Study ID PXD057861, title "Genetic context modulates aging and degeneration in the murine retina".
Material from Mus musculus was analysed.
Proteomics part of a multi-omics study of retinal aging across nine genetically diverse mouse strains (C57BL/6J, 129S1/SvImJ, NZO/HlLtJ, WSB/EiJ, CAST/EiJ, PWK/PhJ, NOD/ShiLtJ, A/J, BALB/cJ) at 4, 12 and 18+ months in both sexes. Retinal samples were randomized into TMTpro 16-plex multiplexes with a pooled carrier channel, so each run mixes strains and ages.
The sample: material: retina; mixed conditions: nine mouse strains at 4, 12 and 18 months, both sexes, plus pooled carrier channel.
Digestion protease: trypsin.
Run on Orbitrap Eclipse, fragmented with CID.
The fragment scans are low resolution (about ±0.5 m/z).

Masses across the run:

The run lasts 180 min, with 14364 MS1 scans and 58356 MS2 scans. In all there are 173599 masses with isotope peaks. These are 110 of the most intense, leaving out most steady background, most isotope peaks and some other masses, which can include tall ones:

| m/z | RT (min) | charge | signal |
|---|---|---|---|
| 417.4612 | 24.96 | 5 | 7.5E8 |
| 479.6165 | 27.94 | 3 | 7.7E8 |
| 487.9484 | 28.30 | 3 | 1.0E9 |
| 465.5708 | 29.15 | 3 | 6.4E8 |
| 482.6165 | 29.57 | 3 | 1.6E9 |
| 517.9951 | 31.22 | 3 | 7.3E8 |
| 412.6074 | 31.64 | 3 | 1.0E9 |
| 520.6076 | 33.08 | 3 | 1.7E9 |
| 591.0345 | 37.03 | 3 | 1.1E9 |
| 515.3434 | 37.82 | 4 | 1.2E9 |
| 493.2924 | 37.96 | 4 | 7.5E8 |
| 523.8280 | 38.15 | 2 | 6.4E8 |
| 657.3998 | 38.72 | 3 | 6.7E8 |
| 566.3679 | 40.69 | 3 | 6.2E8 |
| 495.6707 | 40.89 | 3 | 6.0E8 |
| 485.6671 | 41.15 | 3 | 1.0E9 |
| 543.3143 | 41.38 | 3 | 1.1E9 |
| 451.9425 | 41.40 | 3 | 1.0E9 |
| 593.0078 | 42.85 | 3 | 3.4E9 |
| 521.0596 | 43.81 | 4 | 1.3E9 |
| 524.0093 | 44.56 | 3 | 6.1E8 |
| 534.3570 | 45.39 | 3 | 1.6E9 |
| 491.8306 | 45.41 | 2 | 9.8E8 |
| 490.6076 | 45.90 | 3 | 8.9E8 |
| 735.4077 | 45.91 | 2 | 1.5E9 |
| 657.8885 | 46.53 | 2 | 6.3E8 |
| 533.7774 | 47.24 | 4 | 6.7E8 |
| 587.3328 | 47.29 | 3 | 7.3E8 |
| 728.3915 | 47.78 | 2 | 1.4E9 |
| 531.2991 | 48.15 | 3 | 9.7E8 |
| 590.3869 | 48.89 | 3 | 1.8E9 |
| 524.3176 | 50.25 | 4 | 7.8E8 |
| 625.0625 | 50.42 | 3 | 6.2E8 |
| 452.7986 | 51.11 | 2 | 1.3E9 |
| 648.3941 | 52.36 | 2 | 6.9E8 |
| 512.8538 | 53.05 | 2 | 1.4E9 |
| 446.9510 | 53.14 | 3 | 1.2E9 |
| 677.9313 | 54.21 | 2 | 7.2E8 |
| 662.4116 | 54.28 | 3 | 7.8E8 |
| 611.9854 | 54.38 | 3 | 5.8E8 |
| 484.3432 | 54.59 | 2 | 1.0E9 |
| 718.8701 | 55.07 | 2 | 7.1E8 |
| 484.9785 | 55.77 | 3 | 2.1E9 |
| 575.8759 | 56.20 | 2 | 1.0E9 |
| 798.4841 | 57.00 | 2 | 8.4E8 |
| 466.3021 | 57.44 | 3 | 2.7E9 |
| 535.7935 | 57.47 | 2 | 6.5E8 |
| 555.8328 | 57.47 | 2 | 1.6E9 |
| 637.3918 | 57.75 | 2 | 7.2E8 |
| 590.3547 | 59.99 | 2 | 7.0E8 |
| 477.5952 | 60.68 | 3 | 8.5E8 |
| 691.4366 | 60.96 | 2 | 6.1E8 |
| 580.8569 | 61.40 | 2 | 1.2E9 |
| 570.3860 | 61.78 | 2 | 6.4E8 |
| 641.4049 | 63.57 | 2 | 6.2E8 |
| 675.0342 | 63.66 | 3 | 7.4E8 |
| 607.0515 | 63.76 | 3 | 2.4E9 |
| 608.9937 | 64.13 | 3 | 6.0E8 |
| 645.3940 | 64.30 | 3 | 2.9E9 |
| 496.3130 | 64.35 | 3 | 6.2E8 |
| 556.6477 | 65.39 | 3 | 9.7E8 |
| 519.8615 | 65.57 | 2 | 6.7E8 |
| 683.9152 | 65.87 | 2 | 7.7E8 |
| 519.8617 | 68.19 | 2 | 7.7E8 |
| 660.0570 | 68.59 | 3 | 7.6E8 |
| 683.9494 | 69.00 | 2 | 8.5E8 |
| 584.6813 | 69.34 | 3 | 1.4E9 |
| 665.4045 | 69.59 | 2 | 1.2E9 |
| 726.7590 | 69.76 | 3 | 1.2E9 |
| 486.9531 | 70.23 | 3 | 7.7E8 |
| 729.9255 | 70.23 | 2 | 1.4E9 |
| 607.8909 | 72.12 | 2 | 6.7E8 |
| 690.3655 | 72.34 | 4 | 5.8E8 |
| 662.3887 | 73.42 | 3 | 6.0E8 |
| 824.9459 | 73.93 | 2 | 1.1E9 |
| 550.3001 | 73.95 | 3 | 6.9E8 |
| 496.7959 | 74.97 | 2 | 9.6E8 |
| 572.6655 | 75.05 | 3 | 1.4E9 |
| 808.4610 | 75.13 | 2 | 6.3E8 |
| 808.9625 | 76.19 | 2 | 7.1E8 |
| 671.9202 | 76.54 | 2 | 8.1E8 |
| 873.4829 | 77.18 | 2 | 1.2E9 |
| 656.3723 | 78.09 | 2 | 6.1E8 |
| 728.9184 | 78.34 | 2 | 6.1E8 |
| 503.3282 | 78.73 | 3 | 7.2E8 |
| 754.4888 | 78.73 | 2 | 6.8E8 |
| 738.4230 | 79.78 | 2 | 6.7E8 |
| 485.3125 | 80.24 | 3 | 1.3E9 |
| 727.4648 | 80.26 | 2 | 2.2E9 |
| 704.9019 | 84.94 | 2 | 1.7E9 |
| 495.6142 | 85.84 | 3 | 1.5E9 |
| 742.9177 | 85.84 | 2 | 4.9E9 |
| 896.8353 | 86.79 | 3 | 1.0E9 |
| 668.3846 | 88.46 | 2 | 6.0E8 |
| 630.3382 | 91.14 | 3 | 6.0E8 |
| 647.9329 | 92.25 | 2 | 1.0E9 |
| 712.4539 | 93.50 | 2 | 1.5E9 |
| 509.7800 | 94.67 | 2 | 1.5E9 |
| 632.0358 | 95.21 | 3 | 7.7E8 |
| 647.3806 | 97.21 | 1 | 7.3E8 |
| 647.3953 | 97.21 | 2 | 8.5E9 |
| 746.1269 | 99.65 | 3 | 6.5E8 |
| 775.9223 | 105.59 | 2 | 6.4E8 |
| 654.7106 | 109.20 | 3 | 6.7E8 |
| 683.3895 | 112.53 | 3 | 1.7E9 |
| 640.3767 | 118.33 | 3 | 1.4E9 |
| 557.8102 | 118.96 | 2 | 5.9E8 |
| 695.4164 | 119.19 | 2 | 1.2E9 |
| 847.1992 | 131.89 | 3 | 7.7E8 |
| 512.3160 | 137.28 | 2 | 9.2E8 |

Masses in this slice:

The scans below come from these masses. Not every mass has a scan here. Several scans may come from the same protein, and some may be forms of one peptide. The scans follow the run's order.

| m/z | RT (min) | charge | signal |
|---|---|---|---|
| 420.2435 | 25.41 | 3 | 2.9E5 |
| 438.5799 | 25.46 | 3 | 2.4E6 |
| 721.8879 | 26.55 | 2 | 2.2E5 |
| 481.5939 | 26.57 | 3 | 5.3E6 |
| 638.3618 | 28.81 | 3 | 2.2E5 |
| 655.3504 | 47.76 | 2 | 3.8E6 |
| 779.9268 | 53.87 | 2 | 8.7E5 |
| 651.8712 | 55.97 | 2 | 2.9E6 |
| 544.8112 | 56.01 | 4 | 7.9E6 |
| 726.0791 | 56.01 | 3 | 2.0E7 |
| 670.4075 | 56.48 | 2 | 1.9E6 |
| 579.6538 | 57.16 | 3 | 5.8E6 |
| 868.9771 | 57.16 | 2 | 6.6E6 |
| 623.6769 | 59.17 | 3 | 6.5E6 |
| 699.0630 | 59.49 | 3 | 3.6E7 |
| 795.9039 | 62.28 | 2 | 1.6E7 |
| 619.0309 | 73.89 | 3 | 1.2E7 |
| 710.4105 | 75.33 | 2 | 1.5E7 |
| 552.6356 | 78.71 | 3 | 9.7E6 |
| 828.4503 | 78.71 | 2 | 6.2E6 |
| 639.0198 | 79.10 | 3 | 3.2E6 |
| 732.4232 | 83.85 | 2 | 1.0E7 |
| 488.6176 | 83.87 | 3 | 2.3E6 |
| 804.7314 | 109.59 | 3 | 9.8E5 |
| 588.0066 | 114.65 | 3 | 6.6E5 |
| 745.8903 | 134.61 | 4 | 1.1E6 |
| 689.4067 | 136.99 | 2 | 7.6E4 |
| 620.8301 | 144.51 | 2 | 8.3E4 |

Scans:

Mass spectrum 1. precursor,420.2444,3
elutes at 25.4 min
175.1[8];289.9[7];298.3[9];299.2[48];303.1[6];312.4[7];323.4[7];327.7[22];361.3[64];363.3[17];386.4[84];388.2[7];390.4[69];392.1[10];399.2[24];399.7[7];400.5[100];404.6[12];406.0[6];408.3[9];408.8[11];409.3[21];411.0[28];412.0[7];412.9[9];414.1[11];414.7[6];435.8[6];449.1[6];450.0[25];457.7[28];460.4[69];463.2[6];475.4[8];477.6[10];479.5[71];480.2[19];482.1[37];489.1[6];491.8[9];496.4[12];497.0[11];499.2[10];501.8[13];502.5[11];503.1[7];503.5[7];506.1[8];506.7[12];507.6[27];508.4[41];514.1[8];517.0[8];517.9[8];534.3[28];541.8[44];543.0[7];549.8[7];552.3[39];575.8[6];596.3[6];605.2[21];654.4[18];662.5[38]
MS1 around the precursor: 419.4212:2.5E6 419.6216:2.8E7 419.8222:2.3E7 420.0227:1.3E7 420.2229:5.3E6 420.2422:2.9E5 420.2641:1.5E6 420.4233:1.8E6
Leading candidate: (+304.21)-GTAAGHVVSR
Confidence: 99%
Lower-ranked matches: none
Source protein: Protocadherin gamma-C3 (Pcdhgc3, Q91XX1)
Assignments:
mz,ion
175.1,y_1
361.3,y_3
460.4,y_4
299.2,y_5^2
654.4,y_6
327.7,y_6^2
363.3,y_7^2
534.3,b_3
662.5,b_5
400.5,b_6^2
450.0,b_7^2

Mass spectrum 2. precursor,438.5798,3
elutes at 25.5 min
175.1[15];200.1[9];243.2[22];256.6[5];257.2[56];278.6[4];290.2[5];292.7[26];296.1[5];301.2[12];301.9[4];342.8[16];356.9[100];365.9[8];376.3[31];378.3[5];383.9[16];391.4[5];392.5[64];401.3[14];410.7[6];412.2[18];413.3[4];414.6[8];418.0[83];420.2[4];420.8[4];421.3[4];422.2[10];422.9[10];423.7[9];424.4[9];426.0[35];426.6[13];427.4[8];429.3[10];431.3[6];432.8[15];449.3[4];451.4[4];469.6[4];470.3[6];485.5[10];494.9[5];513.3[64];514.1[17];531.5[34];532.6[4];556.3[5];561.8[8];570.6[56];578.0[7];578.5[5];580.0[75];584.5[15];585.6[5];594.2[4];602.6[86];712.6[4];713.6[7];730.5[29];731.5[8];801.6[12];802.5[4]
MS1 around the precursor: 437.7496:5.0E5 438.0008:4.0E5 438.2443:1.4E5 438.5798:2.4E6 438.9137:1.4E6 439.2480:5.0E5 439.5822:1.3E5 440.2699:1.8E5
Leading candidate: (+304.21)-AHAQALQDR
Confidence: 99%
Lower-ranked matches: none
Source protein: Rootletin (Crocc, Q8CJ40)
Assignments:
mz,ion
175.1,y_1
290.2,y_2
531.5,y_4
602.6,y_5
301.9,y_5^2
730.5,y_6
365.9,y_6^2
801.6,y_7
376.3,b_1
584.5,b_3
356.9,b_4^2
392.5,b_5^2
570.6,b_8^2
485.5,a_2
292.7,b_3^2 or y_5-18^2
401.3,y_7^2 or y_3-17
513.3,b_2 or b_7^2
432.8,prec-18^3
532.6,y_4 isotope
585.6,b_3 isotope
731.5,y_6 isotope
802.5,y_7 isotope

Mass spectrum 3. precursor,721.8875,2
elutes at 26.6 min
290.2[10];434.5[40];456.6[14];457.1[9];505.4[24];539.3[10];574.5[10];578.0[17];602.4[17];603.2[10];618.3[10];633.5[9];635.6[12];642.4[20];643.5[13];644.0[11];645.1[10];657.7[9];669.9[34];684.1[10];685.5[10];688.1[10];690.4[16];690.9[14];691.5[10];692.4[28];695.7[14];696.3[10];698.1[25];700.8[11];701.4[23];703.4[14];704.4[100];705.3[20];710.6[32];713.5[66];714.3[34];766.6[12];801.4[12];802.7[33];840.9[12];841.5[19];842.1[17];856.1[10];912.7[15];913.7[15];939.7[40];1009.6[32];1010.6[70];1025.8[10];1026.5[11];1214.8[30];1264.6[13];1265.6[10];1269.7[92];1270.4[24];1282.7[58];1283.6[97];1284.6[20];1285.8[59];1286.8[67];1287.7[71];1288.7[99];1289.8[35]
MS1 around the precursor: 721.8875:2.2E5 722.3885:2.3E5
Compared with scan 2, the neutral mass is about 129.04 Da heavier. Recurring here: scan 2's y_2, y_5 and y_7. Shifted by that mass: that scan's b_1 to 505.4 (b_2 here).
Leading candidate: (+304.21)-EAHAQALQDR
Confidence: 90%
Lower-ranked matches: none
Source protein: Rootletin (Crocc, Q8CJ40)
Assignments:
mz,ion
290.2,y_2
602.4,y_5
801.4,y_7
1009.6,y_9
434.5,b_1
505.4,b_2
642.4,b_3
841.5,b_5
912.7,b_6
1025.8,b_7
685.5,a_4

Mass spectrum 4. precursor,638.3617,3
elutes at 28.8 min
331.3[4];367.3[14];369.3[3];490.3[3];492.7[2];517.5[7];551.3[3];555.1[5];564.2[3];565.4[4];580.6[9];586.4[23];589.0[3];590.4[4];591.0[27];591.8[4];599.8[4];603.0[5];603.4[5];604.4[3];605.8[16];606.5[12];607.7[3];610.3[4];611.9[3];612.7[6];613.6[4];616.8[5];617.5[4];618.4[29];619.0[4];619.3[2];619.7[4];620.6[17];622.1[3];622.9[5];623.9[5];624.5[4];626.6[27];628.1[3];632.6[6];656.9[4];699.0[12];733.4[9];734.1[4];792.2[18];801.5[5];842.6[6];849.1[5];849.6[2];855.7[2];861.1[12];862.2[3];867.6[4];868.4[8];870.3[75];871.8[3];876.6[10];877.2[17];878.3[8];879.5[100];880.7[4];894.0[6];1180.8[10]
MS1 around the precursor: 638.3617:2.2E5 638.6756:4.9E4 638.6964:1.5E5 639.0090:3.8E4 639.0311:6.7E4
Leading candidate: (+304.21)-K(+304.21)QLSDSEGERR
Confidence: 95%
Lower-ranked matches: none
Source protein: Rootletin (Crocc, Q8CJ40)
Assignments:
mz,ion
331.3,y_2
517.5,y_4
733.4,y_6
367.3,y_6^2
589.0,y_10^2
1180.8,b_5
591.0,b_5^2
699.0,b_7^2
792.2,b_9^2
870.3,b_10^2
861.1,b_10-18^2
580.6,b_10^3 or y_10-17^2

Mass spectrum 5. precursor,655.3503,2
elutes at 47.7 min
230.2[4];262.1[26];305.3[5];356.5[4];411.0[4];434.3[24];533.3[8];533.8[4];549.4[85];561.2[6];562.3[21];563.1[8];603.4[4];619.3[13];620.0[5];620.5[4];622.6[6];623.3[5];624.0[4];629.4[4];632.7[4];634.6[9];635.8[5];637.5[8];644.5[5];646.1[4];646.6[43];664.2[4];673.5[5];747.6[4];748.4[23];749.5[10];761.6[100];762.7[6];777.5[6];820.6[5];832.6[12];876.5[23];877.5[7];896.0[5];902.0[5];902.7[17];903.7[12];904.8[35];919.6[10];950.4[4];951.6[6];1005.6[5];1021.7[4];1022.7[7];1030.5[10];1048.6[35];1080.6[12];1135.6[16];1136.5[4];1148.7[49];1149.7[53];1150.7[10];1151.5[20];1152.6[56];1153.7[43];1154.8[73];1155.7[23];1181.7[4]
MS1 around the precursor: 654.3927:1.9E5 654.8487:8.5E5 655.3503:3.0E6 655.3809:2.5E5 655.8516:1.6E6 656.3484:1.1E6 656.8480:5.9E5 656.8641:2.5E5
Leading candidate: (+304.21)-EVLDASESR
Confidence: 99%
Lower-ranked matches: none
Source protein: Rootletin (Crocc, Q8CJ40)
Assignments:
mz,ion
262.1,y_2
549.4,y_5
664.2,y_6
777.5,y_7
876.5,y_8
434.3,b_1
533.3,b_2
761.6,b_4
832.6,b_5
919.6,b_6
1048.6,b_7
1135.6,b_8
1030.5,b_7-18
762.7,b_4 isotope
877.5,y_8 isotope
1136.5,b_8 isotope

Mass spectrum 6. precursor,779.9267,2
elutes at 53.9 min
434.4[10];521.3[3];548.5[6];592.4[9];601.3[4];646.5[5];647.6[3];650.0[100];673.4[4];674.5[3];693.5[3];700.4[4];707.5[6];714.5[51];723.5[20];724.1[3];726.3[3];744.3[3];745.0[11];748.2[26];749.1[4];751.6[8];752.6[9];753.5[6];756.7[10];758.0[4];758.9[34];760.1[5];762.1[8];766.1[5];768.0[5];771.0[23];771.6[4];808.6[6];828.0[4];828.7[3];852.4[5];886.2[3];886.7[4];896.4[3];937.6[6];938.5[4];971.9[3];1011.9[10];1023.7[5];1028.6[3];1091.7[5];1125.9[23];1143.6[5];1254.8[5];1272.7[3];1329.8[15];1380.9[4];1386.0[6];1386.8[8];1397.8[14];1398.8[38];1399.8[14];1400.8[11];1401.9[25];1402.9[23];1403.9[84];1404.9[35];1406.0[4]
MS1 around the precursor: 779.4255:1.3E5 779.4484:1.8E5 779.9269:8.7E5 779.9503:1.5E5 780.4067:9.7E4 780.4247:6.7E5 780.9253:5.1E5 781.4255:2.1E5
Leading candidate: (+304.21)-ESTEK(+304.21)DEL
Confidence: 98%
Lower-ranked matches: none
Source protein: Endoplasmin (Hsp90b1, P08113)
Assignments:
mz,ion
808.6,y_4
937.6,y_5
1125.9,y_7
434.4,b_1
521.3,b_2
751.6,b_4
592.4,b_5^2
650.0,b_6^2
714.5,b_7^2
723.5,a_4
771.0,prec-18^2
938.5,y_5 isotope

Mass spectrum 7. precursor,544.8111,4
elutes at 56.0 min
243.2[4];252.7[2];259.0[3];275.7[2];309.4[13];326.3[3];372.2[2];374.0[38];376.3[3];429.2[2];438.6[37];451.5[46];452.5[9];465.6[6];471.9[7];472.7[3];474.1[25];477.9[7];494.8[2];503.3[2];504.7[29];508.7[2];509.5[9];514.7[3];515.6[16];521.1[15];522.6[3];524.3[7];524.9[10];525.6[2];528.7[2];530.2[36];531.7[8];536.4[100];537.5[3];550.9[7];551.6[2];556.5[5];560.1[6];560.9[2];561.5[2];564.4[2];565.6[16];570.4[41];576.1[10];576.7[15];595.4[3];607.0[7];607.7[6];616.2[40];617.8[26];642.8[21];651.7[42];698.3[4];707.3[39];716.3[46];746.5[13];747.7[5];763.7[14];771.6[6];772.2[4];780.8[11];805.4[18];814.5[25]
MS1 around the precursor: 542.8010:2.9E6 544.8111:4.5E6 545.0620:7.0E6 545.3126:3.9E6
Leading candidate: (+304.21)-AQLEEATAAHAQTVK(+304.21)
Confidence: 99%
Lower-ranked matches: none
Source protein: Rootletin (Crocc, Q8CJ40)
Assignments:
mz,ion
451.5,y_1
651.7,y_3
530.2,y_7^2
565.6,y_8^2
616.2,y_9^2
716.3,y_11^2
780.8,y_12^2
504.7,b_2
617.8,b_3
746.5,b_4
763.7,b_12^2
642.8,y_10-18^2
515.6,b_7-18^2
805.4,b_13-18^2
521.1,y_12^3 or y_7-18^2
452.5,y_1 isotope

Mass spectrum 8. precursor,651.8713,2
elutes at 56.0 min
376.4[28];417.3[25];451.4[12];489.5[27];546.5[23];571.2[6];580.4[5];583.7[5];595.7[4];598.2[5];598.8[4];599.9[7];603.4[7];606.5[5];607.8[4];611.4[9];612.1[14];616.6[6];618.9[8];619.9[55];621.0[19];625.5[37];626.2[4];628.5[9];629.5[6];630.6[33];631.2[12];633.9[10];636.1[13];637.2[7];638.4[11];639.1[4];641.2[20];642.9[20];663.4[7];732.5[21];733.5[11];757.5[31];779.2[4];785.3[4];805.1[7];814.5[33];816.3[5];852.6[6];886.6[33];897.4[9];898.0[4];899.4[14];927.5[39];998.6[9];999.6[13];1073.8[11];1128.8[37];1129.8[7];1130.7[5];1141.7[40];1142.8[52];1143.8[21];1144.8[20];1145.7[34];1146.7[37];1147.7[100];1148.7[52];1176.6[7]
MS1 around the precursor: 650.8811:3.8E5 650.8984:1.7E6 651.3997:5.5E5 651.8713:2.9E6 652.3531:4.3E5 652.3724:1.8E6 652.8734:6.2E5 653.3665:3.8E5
Leading candidate: (+304.21)-ALGPGGELER
Confidence: 99%
Lower-ranked matches: none
Source protein: Vacuolar ATPase assembly protein VMA12 (Vma12, Q5SYH2)
Assignments:
mz,ion
417.3,y_3
603.4,y_5
757.5,y_7
814.5,y_8
927.5,y_9
376.4,b_1
489.5,b_2
546.5,b_3
886.6,b_7
999.6,b_8
1128.8,b_9
625.5,b_4-18
642.9,prec-18^2
1129.8,b_9 isotope

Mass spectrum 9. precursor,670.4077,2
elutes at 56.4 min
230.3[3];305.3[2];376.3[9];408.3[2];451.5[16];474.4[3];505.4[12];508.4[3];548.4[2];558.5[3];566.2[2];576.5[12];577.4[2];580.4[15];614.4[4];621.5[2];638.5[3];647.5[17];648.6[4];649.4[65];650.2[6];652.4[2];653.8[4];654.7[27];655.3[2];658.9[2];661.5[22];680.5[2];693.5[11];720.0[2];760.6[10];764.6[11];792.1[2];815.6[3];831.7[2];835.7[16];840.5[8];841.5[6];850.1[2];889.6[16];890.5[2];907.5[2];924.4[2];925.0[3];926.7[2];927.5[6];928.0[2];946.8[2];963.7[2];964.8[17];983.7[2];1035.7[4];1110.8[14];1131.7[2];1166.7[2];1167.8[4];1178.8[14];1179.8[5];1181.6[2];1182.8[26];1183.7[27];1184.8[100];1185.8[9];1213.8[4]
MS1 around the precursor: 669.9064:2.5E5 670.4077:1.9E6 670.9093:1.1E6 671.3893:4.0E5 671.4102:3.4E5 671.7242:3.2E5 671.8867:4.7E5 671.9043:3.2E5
Leading candidate: (+304.21)-AEAALEK(+304.21)
Confidence: 99%
Lower-ranked matches: none
Source protein: Rootletin (Crocc, Q8CJ40)
Assignments:
mz,ion
451.5,y_1
580.4,y_2
693.5,y_3
764.6,y_4
835.7,y_5
964.8,y_6
376.3,b_1
505.4,b_2
576.5,b_3
647.5,b_4
760.6,b_5
889.6,b_6
946.8,y_6-18
558.5,b_3-18
661.5,prec-18^2
577.4,b_3 isotope
648.6,b_4 isotope
890.5,b_6 isotope

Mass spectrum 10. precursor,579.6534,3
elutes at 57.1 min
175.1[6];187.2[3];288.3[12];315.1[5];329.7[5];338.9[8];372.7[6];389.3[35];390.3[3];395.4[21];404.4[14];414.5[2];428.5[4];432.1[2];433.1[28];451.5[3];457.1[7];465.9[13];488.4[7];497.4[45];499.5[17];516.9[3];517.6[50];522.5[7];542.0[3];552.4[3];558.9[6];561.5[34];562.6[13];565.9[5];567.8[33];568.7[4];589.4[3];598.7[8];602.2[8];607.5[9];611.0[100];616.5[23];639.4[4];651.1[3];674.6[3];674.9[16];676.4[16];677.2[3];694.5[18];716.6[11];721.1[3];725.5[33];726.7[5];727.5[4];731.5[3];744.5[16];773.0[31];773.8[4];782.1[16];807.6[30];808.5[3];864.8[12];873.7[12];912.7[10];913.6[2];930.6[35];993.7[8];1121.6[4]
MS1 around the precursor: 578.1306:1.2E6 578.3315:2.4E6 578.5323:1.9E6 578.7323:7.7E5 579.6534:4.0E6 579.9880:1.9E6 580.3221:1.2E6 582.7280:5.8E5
Leading candidate: (+304.21)-QSSSLGEQVQTLR
Confidence: 99%
Lower-ranked matches: none
Source protein: Rootletin (Crocc, Q8CJ40)
Assignments:
mz,ion
175.1,y_1
288.3,y_2
389.3,y_3
616.5,y_5
744.5,y_6
372.7,y_6^2
873.7,y_7
930.6,y_8
465.9,y_8^2
522.5,y_9^2
565.9,y_10^2
607.5,b_3
694.5,b_4
807.6,b_5
404.4,b_5^2
433.1,b_6^2
993.7,b_7
497.4,b_7^2
1121.6,b_8
561.5,b_8^2
611.0,b_9^2
674.9,b_10^2
725.5,b_11^2
782.1,b_12^2
499.5,y_4-18
589.4,b_3-18
676.4,b_4-18
488.4,b_7-18^2
552.4,b_8-18^2
716.6,b_11-18^2
773.0,b_12-18^2
390.3,y_3 isotope
677.2,b_4-18 isotope
808.5,b_5 isotope

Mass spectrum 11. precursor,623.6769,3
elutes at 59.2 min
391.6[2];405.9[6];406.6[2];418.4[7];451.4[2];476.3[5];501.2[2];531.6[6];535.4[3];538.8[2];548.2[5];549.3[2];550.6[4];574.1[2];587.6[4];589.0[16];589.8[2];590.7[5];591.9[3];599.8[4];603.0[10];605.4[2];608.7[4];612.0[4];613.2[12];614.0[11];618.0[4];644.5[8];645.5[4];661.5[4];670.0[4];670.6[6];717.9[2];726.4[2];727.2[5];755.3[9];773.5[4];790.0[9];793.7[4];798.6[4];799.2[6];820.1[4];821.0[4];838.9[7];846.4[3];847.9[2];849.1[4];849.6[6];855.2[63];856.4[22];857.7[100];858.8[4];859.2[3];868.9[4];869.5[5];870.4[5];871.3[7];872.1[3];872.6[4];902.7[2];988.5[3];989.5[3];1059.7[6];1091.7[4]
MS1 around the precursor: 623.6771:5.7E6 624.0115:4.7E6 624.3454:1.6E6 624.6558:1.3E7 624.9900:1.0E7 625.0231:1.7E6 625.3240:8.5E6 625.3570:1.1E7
Leading candidate: (+304.21)-GRYEASQELLGSVR
Confidence: 99%
Lower-ranked matches: none
Source protein: Rootletin (Crocc, Q8CJ40)
Assignments:
mz,ion
418.4,y_4
644.5,y_6
773.5,y_7
988.5,y_9
1059.7,y_10
613.2,b_8^2
755.3,b_11^2

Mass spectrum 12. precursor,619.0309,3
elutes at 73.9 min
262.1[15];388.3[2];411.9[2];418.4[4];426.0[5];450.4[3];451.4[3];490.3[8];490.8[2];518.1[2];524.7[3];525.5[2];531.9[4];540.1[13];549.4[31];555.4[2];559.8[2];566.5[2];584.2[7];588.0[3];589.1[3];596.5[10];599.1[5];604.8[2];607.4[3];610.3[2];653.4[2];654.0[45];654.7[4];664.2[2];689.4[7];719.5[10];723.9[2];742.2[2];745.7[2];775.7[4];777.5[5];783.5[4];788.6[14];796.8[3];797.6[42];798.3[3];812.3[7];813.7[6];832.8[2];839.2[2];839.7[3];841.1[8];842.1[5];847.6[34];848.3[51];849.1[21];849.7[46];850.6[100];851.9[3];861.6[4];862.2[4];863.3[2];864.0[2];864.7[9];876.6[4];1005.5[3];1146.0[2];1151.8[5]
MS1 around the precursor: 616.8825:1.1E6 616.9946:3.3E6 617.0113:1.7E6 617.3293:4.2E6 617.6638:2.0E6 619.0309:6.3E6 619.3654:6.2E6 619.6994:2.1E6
Relative to scan 5, the neutral mass is about 545.38 Da heavier. The peaks in common include scan 5's y_2, y_5, y_6, y_7 and y_8.
Leading candidate: (+304.21)-LK(+304.21)EVLDASESR
Confidence: 99%
Lower-ranked matches: none
Source protein: Rootletin (Crocc, Q8CJ40)
Assignments:
mz,ion
262.1,y_2
549.4,y_5
664.2,y_6
777.5,y_7
876.6,y_8
1005.5,y_9
719.5,y_10^2
418.4,b_1
850.6,b_2
426.0,b_2^2
540.1,b_4^2
596.5,b_5^2
654.0,b_6^2
689.4,b_7^2
797.6,b_9^2
841.1,b_10^2
788.6,b_9-18^2

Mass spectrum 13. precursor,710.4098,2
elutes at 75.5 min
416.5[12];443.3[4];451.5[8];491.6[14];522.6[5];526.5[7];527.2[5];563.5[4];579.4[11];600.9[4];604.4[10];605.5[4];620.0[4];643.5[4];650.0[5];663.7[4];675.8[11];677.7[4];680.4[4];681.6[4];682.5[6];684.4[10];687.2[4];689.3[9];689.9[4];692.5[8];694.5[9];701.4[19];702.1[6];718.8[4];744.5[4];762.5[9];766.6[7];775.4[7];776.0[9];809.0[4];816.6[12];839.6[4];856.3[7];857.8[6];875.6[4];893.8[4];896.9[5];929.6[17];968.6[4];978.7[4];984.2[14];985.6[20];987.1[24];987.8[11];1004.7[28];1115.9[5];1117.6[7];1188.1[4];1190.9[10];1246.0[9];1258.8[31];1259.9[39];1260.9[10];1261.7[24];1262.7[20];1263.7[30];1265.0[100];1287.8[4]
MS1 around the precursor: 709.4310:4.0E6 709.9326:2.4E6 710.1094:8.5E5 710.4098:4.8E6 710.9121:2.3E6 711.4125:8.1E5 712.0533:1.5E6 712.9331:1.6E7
Leading candidate: (+304.21)-GELASLELQR
Confidence: 99%
Lower-ranked matches: none
Source protein: Rootletin (Crocc, Q8CJ40)
Assignments:
mz,ion
416.5,y_3
816.6,y_7
929.6,y_8
491.6,b_2
604.4,b_3
762.5,b_5
875.6,b_6
1004.7,b_7
1117.6,b_8
1246.0,b_9
744.5,b_5-18
857.8,b_6-18
701.4,prec-18^2
605.5,b_3 isotope

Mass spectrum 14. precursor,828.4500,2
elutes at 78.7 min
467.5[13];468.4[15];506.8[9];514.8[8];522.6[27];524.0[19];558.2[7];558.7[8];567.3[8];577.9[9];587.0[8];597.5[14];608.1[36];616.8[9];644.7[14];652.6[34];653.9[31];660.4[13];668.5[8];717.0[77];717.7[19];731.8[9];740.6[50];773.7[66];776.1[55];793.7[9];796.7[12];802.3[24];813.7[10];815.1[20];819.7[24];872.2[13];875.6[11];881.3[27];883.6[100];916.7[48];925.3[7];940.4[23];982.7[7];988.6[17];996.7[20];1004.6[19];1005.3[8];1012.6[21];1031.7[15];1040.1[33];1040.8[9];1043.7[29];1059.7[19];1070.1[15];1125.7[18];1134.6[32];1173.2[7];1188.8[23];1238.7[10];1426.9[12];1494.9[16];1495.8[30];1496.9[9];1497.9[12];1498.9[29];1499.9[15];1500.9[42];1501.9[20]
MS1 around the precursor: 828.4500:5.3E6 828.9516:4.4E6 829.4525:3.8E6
Against scan 11, this peptide measures about 213.12 Da lighter. Shared peaks include scan 11's y_6, y_7, y_9 and y_10.
Leading candidate: (+304.21)-YEASQELLGSVR
Confidence: 99%
Lower-ranked matches: none
Source protein: Rootletin (Crocc, Q8CJ40)
Assignments:
mz,ion
644.7,y_6
773.7,y_7
988.6,y_9
1059.7,y_10
1188.8,y_11
468.4,b_1
597.5,b_2
668.5,b_3
883.6,b_5
1012.6,b_6
1125.7,b_7
1238.7,b_8
819.7,prec-18^2

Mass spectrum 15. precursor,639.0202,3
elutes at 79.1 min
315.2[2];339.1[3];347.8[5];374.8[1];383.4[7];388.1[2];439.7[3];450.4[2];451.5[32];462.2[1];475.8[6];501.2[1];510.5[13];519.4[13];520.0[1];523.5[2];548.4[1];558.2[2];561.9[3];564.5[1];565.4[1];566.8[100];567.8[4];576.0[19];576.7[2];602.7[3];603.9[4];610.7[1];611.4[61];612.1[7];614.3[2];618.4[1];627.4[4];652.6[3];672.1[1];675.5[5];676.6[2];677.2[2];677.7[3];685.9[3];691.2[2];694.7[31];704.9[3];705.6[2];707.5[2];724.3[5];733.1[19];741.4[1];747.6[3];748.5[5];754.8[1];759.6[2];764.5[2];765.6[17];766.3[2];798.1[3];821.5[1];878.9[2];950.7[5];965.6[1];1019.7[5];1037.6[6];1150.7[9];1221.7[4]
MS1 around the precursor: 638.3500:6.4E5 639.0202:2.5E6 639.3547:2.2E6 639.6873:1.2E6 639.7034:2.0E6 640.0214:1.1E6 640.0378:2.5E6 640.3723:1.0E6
Leading candidate: (+304.21)-MSALNESLAQDK(+304.21)
Confidence: 99%
Lower-ranked matches: none
Source protein: Rootletin (Crocc, Q8CJ40)
Assignments:
mz,ion
451.5,y_1
694.7,y_3
765.6,y_4
383.4,y_4^2
950.7,b_6
475.8,b_6^2
1037.6,b_7
519.4,b_7^2
1150.7,b_8
576.0,b_8^2
1221.7,b_9
611.4,b_9^2
675.5,b_10^2
733.1,b_11^2
747.6,y_4-18
748.5,y_4-17
1019.7,b_7-18
510.5,b_7-18^2
566.8,b_8-18^2 or y_2

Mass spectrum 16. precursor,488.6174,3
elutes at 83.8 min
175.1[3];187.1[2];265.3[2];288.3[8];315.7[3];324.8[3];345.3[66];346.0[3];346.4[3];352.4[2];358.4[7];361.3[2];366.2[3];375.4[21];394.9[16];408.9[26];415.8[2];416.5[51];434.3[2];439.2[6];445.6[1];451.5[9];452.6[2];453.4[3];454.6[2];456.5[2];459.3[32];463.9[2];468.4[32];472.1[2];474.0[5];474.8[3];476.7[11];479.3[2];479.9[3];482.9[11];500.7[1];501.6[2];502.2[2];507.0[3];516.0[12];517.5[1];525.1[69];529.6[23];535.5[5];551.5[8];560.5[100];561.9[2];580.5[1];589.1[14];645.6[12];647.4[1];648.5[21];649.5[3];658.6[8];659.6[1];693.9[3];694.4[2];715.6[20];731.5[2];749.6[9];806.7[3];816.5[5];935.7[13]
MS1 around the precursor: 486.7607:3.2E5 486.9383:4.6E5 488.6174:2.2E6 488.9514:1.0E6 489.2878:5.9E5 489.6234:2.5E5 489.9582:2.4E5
Leading candidate: (+304.21)-ETLTGELAGLR
Confidence: 99%
Lower-ranked matches: none
Source protein: Rootletin (Crocc, Q8CJ40)
Assignments:
mz,ion
175.1,y_1
288.3,y_2
345.3,y_3
416.5,y_4
529.6,y_5
265.3,y_5^2
658.6,y_6
715.6,y_7
358.4,y_7^2
816.5,y_8
408.9,y_8^2
434.3,b_1
535.5,b_2
648.5,b_3
749.6,b_4
375.4,b_4^2
806.7,b_5
935.7,b_6
468.4,b_6^2
525.1,b_7^2
560.5,b_8^2
589.1,b_9^2
645.6,b_10^2
394.9,b_5-18^2
459.3,b_6-18^2
551.5,b_8-18^2
516.0,y_10^2 or b_7-18^2
482.9,prec-18^3
649.5,b_3 isotope
659.6,y_6 isotope

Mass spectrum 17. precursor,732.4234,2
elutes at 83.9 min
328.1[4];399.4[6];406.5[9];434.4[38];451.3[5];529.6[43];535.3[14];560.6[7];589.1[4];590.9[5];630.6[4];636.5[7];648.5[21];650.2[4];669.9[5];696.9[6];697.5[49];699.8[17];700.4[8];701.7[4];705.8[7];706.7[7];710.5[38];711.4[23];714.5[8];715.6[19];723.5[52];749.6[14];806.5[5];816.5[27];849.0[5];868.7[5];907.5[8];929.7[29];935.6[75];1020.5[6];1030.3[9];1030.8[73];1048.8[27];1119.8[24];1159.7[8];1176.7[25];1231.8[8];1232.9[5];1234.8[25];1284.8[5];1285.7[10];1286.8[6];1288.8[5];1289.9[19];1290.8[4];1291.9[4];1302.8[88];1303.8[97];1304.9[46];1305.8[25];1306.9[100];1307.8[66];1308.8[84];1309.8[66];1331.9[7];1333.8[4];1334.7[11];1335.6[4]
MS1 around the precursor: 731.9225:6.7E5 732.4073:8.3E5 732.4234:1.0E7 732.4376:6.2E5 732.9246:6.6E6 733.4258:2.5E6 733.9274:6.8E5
The same neutral mass as scan 16, at another charge and at about the same time. The peaks in common include that scan's b_2, b_3, b_4, b_5, b_6, y_5, y_7 and y_8.
Leading candidate: (+304.21)-ETLTGELAGLR
Confidence: 99%
Lower-ranked matches: none
Source protein: Rootletin (Crocc, Q8CJ40)
Assignments:
mz,ion
529.6,y_5
715.6,y_7
816.5,y_8
929.7,y_9
1030.8,y_10
434.4,b_1
535.3,b_2
648.5,b_3
749.6,b_4
806.5,b_5
935.6,b_6
1048.8,b_7
1119.8,b_8
1176.7,b_9
1289.9,b_10
399.4,y_4-17
630.6,b_3-18
406.5,a_1
723.5,prec-18^2
1290.8,b_10 isotope

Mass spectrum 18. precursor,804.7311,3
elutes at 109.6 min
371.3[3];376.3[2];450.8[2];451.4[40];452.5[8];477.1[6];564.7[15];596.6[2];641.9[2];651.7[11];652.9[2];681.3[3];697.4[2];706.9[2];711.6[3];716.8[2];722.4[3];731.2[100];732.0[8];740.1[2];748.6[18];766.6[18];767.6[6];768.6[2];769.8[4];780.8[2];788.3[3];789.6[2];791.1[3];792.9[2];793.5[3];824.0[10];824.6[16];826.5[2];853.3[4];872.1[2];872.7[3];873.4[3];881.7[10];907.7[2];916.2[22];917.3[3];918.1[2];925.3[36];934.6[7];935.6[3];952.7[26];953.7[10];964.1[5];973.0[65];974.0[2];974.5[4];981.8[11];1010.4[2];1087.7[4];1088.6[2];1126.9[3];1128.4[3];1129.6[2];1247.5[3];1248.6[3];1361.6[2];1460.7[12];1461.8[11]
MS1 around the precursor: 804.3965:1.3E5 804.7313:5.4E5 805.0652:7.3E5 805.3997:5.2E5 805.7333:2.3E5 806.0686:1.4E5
Leading candidate: (+304.21)-AGYDDFNC(+57.02)NVWDSLK(+304.21)
Confidence: 99%
Lower-ranked matches: none
Source protein: Guanine nucleotide-binding protein G(I)/G(S)/G(T) subunit beta-3 (Gnb3, Q61011)
Assignments:
mz,ion
451.4,y_1
564.7,y_2
651.7,y_3
766.6,y_4
952.7,y_5
477.1,y_5^2
376.3,b_1
596.6,b_3
711.6,b_4
826.5,b_5
1087.7,b_7
1247.5,b_8
1361.6,b_9
1460.7,b_10
731.2,b_10^2
824.0,b_11^2
881.7,b_12^2
925.3,b_13^2
748.6,y_4-18
934.6,y_5-18
916.2,b_13-18^2
981.8,b_14^2 or y_13-18^2
452.5,y_1 isotope
767.6,y_4 isotope
953.7,y_5 isotope
1088.6,b_7 isotope
1248.6,b_8 isotope
1461.8,b_10 isotope

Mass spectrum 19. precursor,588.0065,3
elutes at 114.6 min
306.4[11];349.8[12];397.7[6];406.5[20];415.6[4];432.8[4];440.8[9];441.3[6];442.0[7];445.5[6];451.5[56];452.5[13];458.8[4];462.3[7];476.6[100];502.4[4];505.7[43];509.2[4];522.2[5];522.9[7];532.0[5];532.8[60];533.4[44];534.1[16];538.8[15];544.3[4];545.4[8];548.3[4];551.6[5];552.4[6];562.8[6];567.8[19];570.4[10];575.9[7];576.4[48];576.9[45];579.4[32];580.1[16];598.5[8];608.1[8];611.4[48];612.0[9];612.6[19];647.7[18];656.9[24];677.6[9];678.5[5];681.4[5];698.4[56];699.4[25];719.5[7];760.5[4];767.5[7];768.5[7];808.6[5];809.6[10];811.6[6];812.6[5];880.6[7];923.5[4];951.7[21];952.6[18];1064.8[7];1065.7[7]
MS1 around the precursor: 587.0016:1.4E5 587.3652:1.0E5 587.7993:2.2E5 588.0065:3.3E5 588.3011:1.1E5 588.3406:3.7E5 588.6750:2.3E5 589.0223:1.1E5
Leading candidate: (+304.21)-SFLDLALSC(+57.02)K(+304.21)
Confidence: 99%
Lower-ranked matches: none
Source protein: Phospholipid-transporting ATPase IB (Atp8a2, P98200)
Assignments:
mz,ion
451.5,y_1
611.4,y_2
306.4,y_2^2
698.4,y_3
349.8,y_3^2
811.6,y_4
406.5,y_4^2
767.5,b_4
880.6,b_5
440.8,b_5^2
951.7,b_6
476.6,b_6^2
1064.8,b_7
532.8,b_7^2
576.4,b_8^2
681.4,y_3-17
452.5,y_1 isotope
699.4,y_3 isotope

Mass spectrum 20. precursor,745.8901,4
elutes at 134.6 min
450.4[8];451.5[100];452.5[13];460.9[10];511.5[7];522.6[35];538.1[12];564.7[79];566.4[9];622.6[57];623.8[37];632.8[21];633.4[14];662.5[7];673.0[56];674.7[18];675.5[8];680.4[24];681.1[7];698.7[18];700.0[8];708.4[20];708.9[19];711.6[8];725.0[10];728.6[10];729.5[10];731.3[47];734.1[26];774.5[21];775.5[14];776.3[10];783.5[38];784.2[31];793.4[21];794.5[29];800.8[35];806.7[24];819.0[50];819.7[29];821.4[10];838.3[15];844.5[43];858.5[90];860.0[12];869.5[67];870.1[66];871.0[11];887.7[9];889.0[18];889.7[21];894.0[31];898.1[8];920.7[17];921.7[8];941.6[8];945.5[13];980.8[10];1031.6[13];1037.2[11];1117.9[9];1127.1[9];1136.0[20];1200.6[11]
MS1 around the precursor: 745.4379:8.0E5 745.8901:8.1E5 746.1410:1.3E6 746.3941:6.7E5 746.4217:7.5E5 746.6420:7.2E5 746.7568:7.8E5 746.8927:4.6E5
Leading candidate: (+304.21)-VSC(+57.02)LGVTADGMAVATGSWDSFLK(+304.21)
Confidence: 99%
Lower-ranked matches: none
Source protein: Guanine nucleotide-binding protein G(I)/G(S)/G(T) subunit beta-3 (Gnb3, Q61011)
Assignments:
mz,ion
451.5,y_1
564.7,y_2
711.6,y_3
622.6,y_8^2
673.0,y_9^2
708.4,y_10^2
887.7,y_14^2
980.8,y_16^2
821.4,b_5
920.7,b_6
511.5,b_7^2
698.7,b_11^2
734.1,b_12^2
783.5,b_13^2
819.0,b_14^2
869.5,b_15^2
898.1,b_16^2
941.6,b_17^2
725.0,b_12-18^2
774.5,b_13-18^2
889.0,b_16-18^2
793.4,y_12^2 or a_5
452.5,y_1 isotope
921.7,b_6 isotope

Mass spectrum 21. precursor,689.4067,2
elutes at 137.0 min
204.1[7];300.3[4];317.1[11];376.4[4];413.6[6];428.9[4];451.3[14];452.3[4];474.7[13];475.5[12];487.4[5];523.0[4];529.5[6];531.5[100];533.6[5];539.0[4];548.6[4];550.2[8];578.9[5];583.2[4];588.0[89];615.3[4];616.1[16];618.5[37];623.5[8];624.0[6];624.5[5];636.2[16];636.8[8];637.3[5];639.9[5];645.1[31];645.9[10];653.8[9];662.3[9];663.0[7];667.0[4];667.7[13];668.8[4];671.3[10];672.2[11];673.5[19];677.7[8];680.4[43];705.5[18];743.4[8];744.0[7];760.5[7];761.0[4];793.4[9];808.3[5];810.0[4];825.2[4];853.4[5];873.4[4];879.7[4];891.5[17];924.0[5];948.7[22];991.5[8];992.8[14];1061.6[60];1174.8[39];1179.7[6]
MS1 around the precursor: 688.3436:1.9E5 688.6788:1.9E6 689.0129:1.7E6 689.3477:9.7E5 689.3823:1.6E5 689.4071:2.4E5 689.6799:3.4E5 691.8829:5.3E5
Leading candidate: (+304.21)-SLISWGIINA
Confidence: 99%
Lower-ranked matches: none
Source protein: Mitochondrial nicotinamide adenine dinucleotide transporter SLC25A51 (Slc25a51, Q5HZI9)
Assignments:
mz,ion
204.1,y_2
317.1,y_3
673.5,y_6
760.5,y_7
618.5,b_3
705.5,b_4
891.5,b_5
948.7,b_6
1061.6,b_7
1174.8,b_8
300.3,y_3-17
743.4,y_7-17
677.7,a_4
680.4,prec-18^2

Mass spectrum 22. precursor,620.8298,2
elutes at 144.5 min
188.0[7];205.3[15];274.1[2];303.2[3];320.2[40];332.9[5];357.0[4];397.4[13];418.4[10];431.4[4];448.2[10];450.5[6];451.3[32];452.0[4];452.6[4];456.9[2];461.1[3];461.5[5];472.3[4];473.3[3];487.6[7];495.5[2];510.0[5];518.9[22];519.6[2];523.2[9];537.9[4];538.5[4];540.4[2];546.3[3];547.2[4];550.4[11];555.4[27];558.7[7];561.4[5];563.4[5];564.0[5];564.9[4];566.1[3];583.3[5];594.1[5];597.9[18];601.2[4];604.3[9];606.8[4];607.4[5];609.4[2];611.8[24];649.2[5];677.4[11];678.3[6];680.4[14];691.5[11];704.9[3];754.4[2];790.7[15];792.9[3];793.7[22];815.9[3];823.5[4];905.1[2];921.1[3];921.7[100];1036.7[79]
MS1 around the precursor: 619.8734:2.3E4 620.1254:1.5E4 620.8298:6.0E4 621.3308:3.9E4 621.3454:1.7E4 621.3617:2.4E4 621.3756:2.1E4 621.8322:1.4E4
Leading candidate: (+304.21)-IFDLQDW
Confidence: 99%
Lower-ranked matches: none
Source protein: Succinate--CoA ligase [ADP-forming] subunit beta, mitochondrial (Sucla2, Q9Z2I9)
Assignments:
mz,ion
205.3,y_1
320.2,y_2
448.2,y_3
561.4,y_4
823.5,y_6
418.4,b_1
680.4,b_3
793.7,b_4
921.7,b_5
1036.7,b_6
431.4,y_3-17
611.8,prec-18^2

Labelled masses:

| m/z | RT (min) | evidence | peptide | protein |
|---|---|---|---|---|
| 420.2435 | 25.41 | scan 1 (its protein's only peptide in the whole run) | (+304.21)-GTAAGHVVSR | Pcdhgc3 (rests on one peptide) |
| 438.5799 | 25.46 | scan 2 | (+304.21)-AHAQALQDR | Crocc |
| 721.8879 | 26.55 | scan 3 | (+304.21)-EAHAQALQDR | Crocc |
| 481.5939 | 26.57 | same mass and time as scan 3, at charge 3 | (+304.21)-EAHAQALQDR | Crocc |
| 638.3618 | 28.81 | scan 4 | (+304.21)-K(+304.21)QLSDSEGERR | Crocc |
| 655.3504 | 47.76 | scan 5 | (+304.21)-EVLDASESR | Crocc |
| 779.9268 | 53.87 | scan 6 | (+304.21)-ESTEK(+304.21)DEL | Hsp90b1 |
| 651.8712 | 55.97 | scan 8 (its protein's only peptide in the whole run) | (+304.21)-ALGPGGELER | Vma12 (rests on one peptide) |
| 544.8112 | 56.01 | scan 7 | (+304.21)-AQLEEATAAHAQTVK(+304.21) | Crocc |
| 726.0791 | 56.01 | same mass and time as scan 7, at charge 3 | (+304.21)-AQLEEATAAHAQTVK(+304.21) | Crocc |
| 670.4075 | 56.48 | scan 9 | (+304.21)-AEAALEK(+304.21) | Crocc |
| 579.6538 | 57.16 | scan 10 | (+304.21)-QSSSLGEQVQTLR | Crocc |
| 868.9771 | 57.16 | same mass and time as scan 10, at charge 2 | (+304.21)-QSSSLGEQVQTLR | Crocc |
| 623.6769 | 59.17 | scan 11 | (+304.21)-GRYEASQELLGSVR | Crocc |
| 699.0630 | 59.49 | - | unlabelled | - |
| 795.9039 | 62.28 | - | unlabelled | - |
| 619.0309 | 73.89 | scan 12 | (+304.21)-LK(+304.21)EVLDASESR | Crocc |
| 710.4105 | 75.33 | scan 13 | (+304.21)-GELASLELQR | Crocc |
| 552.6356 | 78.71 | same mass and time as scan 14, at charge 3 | (+304.21)-YEASQELLGSVR | Crocc |
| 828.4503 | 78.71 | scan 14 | (+304.21)-YEASQELLGSVR | Crocc |
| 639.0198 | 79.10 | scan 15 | (+304.21)-MSALNESLAQDK(+304.21) | Crocc |
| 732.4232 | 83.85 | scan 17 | (+304.21)-ETLTGELAGLR | Crocc |
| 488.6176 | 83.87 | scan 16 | (+304.21)-ETLTGELAGLR | Crocc |
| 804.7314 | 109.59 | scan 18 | (+304.21)-AGYDDFNC(+57.02)NVWDSLK(+304.21) | Gnb3 |
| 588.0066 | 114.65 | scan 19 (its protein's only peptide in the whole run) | (+304.21)-SFLDLALSC(+57.02)K(+304.21) | Atp8a2 (rests on one peptide) |
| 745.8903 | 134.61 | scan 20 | (+304.21)-VSC(+57.02)LGVTADGMAVATGSWDSFLK(+304.21) | Gnb3 |
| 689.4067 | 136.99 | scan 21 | (+304.21)-SLISWGIINA | Slc25a51 |
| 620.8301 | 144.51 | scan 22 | (+304.21)-IFDLQDW | Sucla2 |

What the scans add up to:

- Scans 2, 3, 4, 5, 7, 9, 10, 11, 12, 13, 14, 15, 16 and 17: 13 peptides of Rootletin (Crocc, Q8CJ40). These scans cover residues 355-361, 541-565, 742-753, 943-953, 1123-1137, 1633-1643, 1669-1678 and 1776-1798 of its 2009 residues.
- Scans 18 and 20: 2 peptides of Guanine nucleotide-binding protein G(I)/G(S)/G(T) subunit beta-3 (Gnb3, Q61011). These scans cover residues 287-301 and 315-337 of its 340 residues.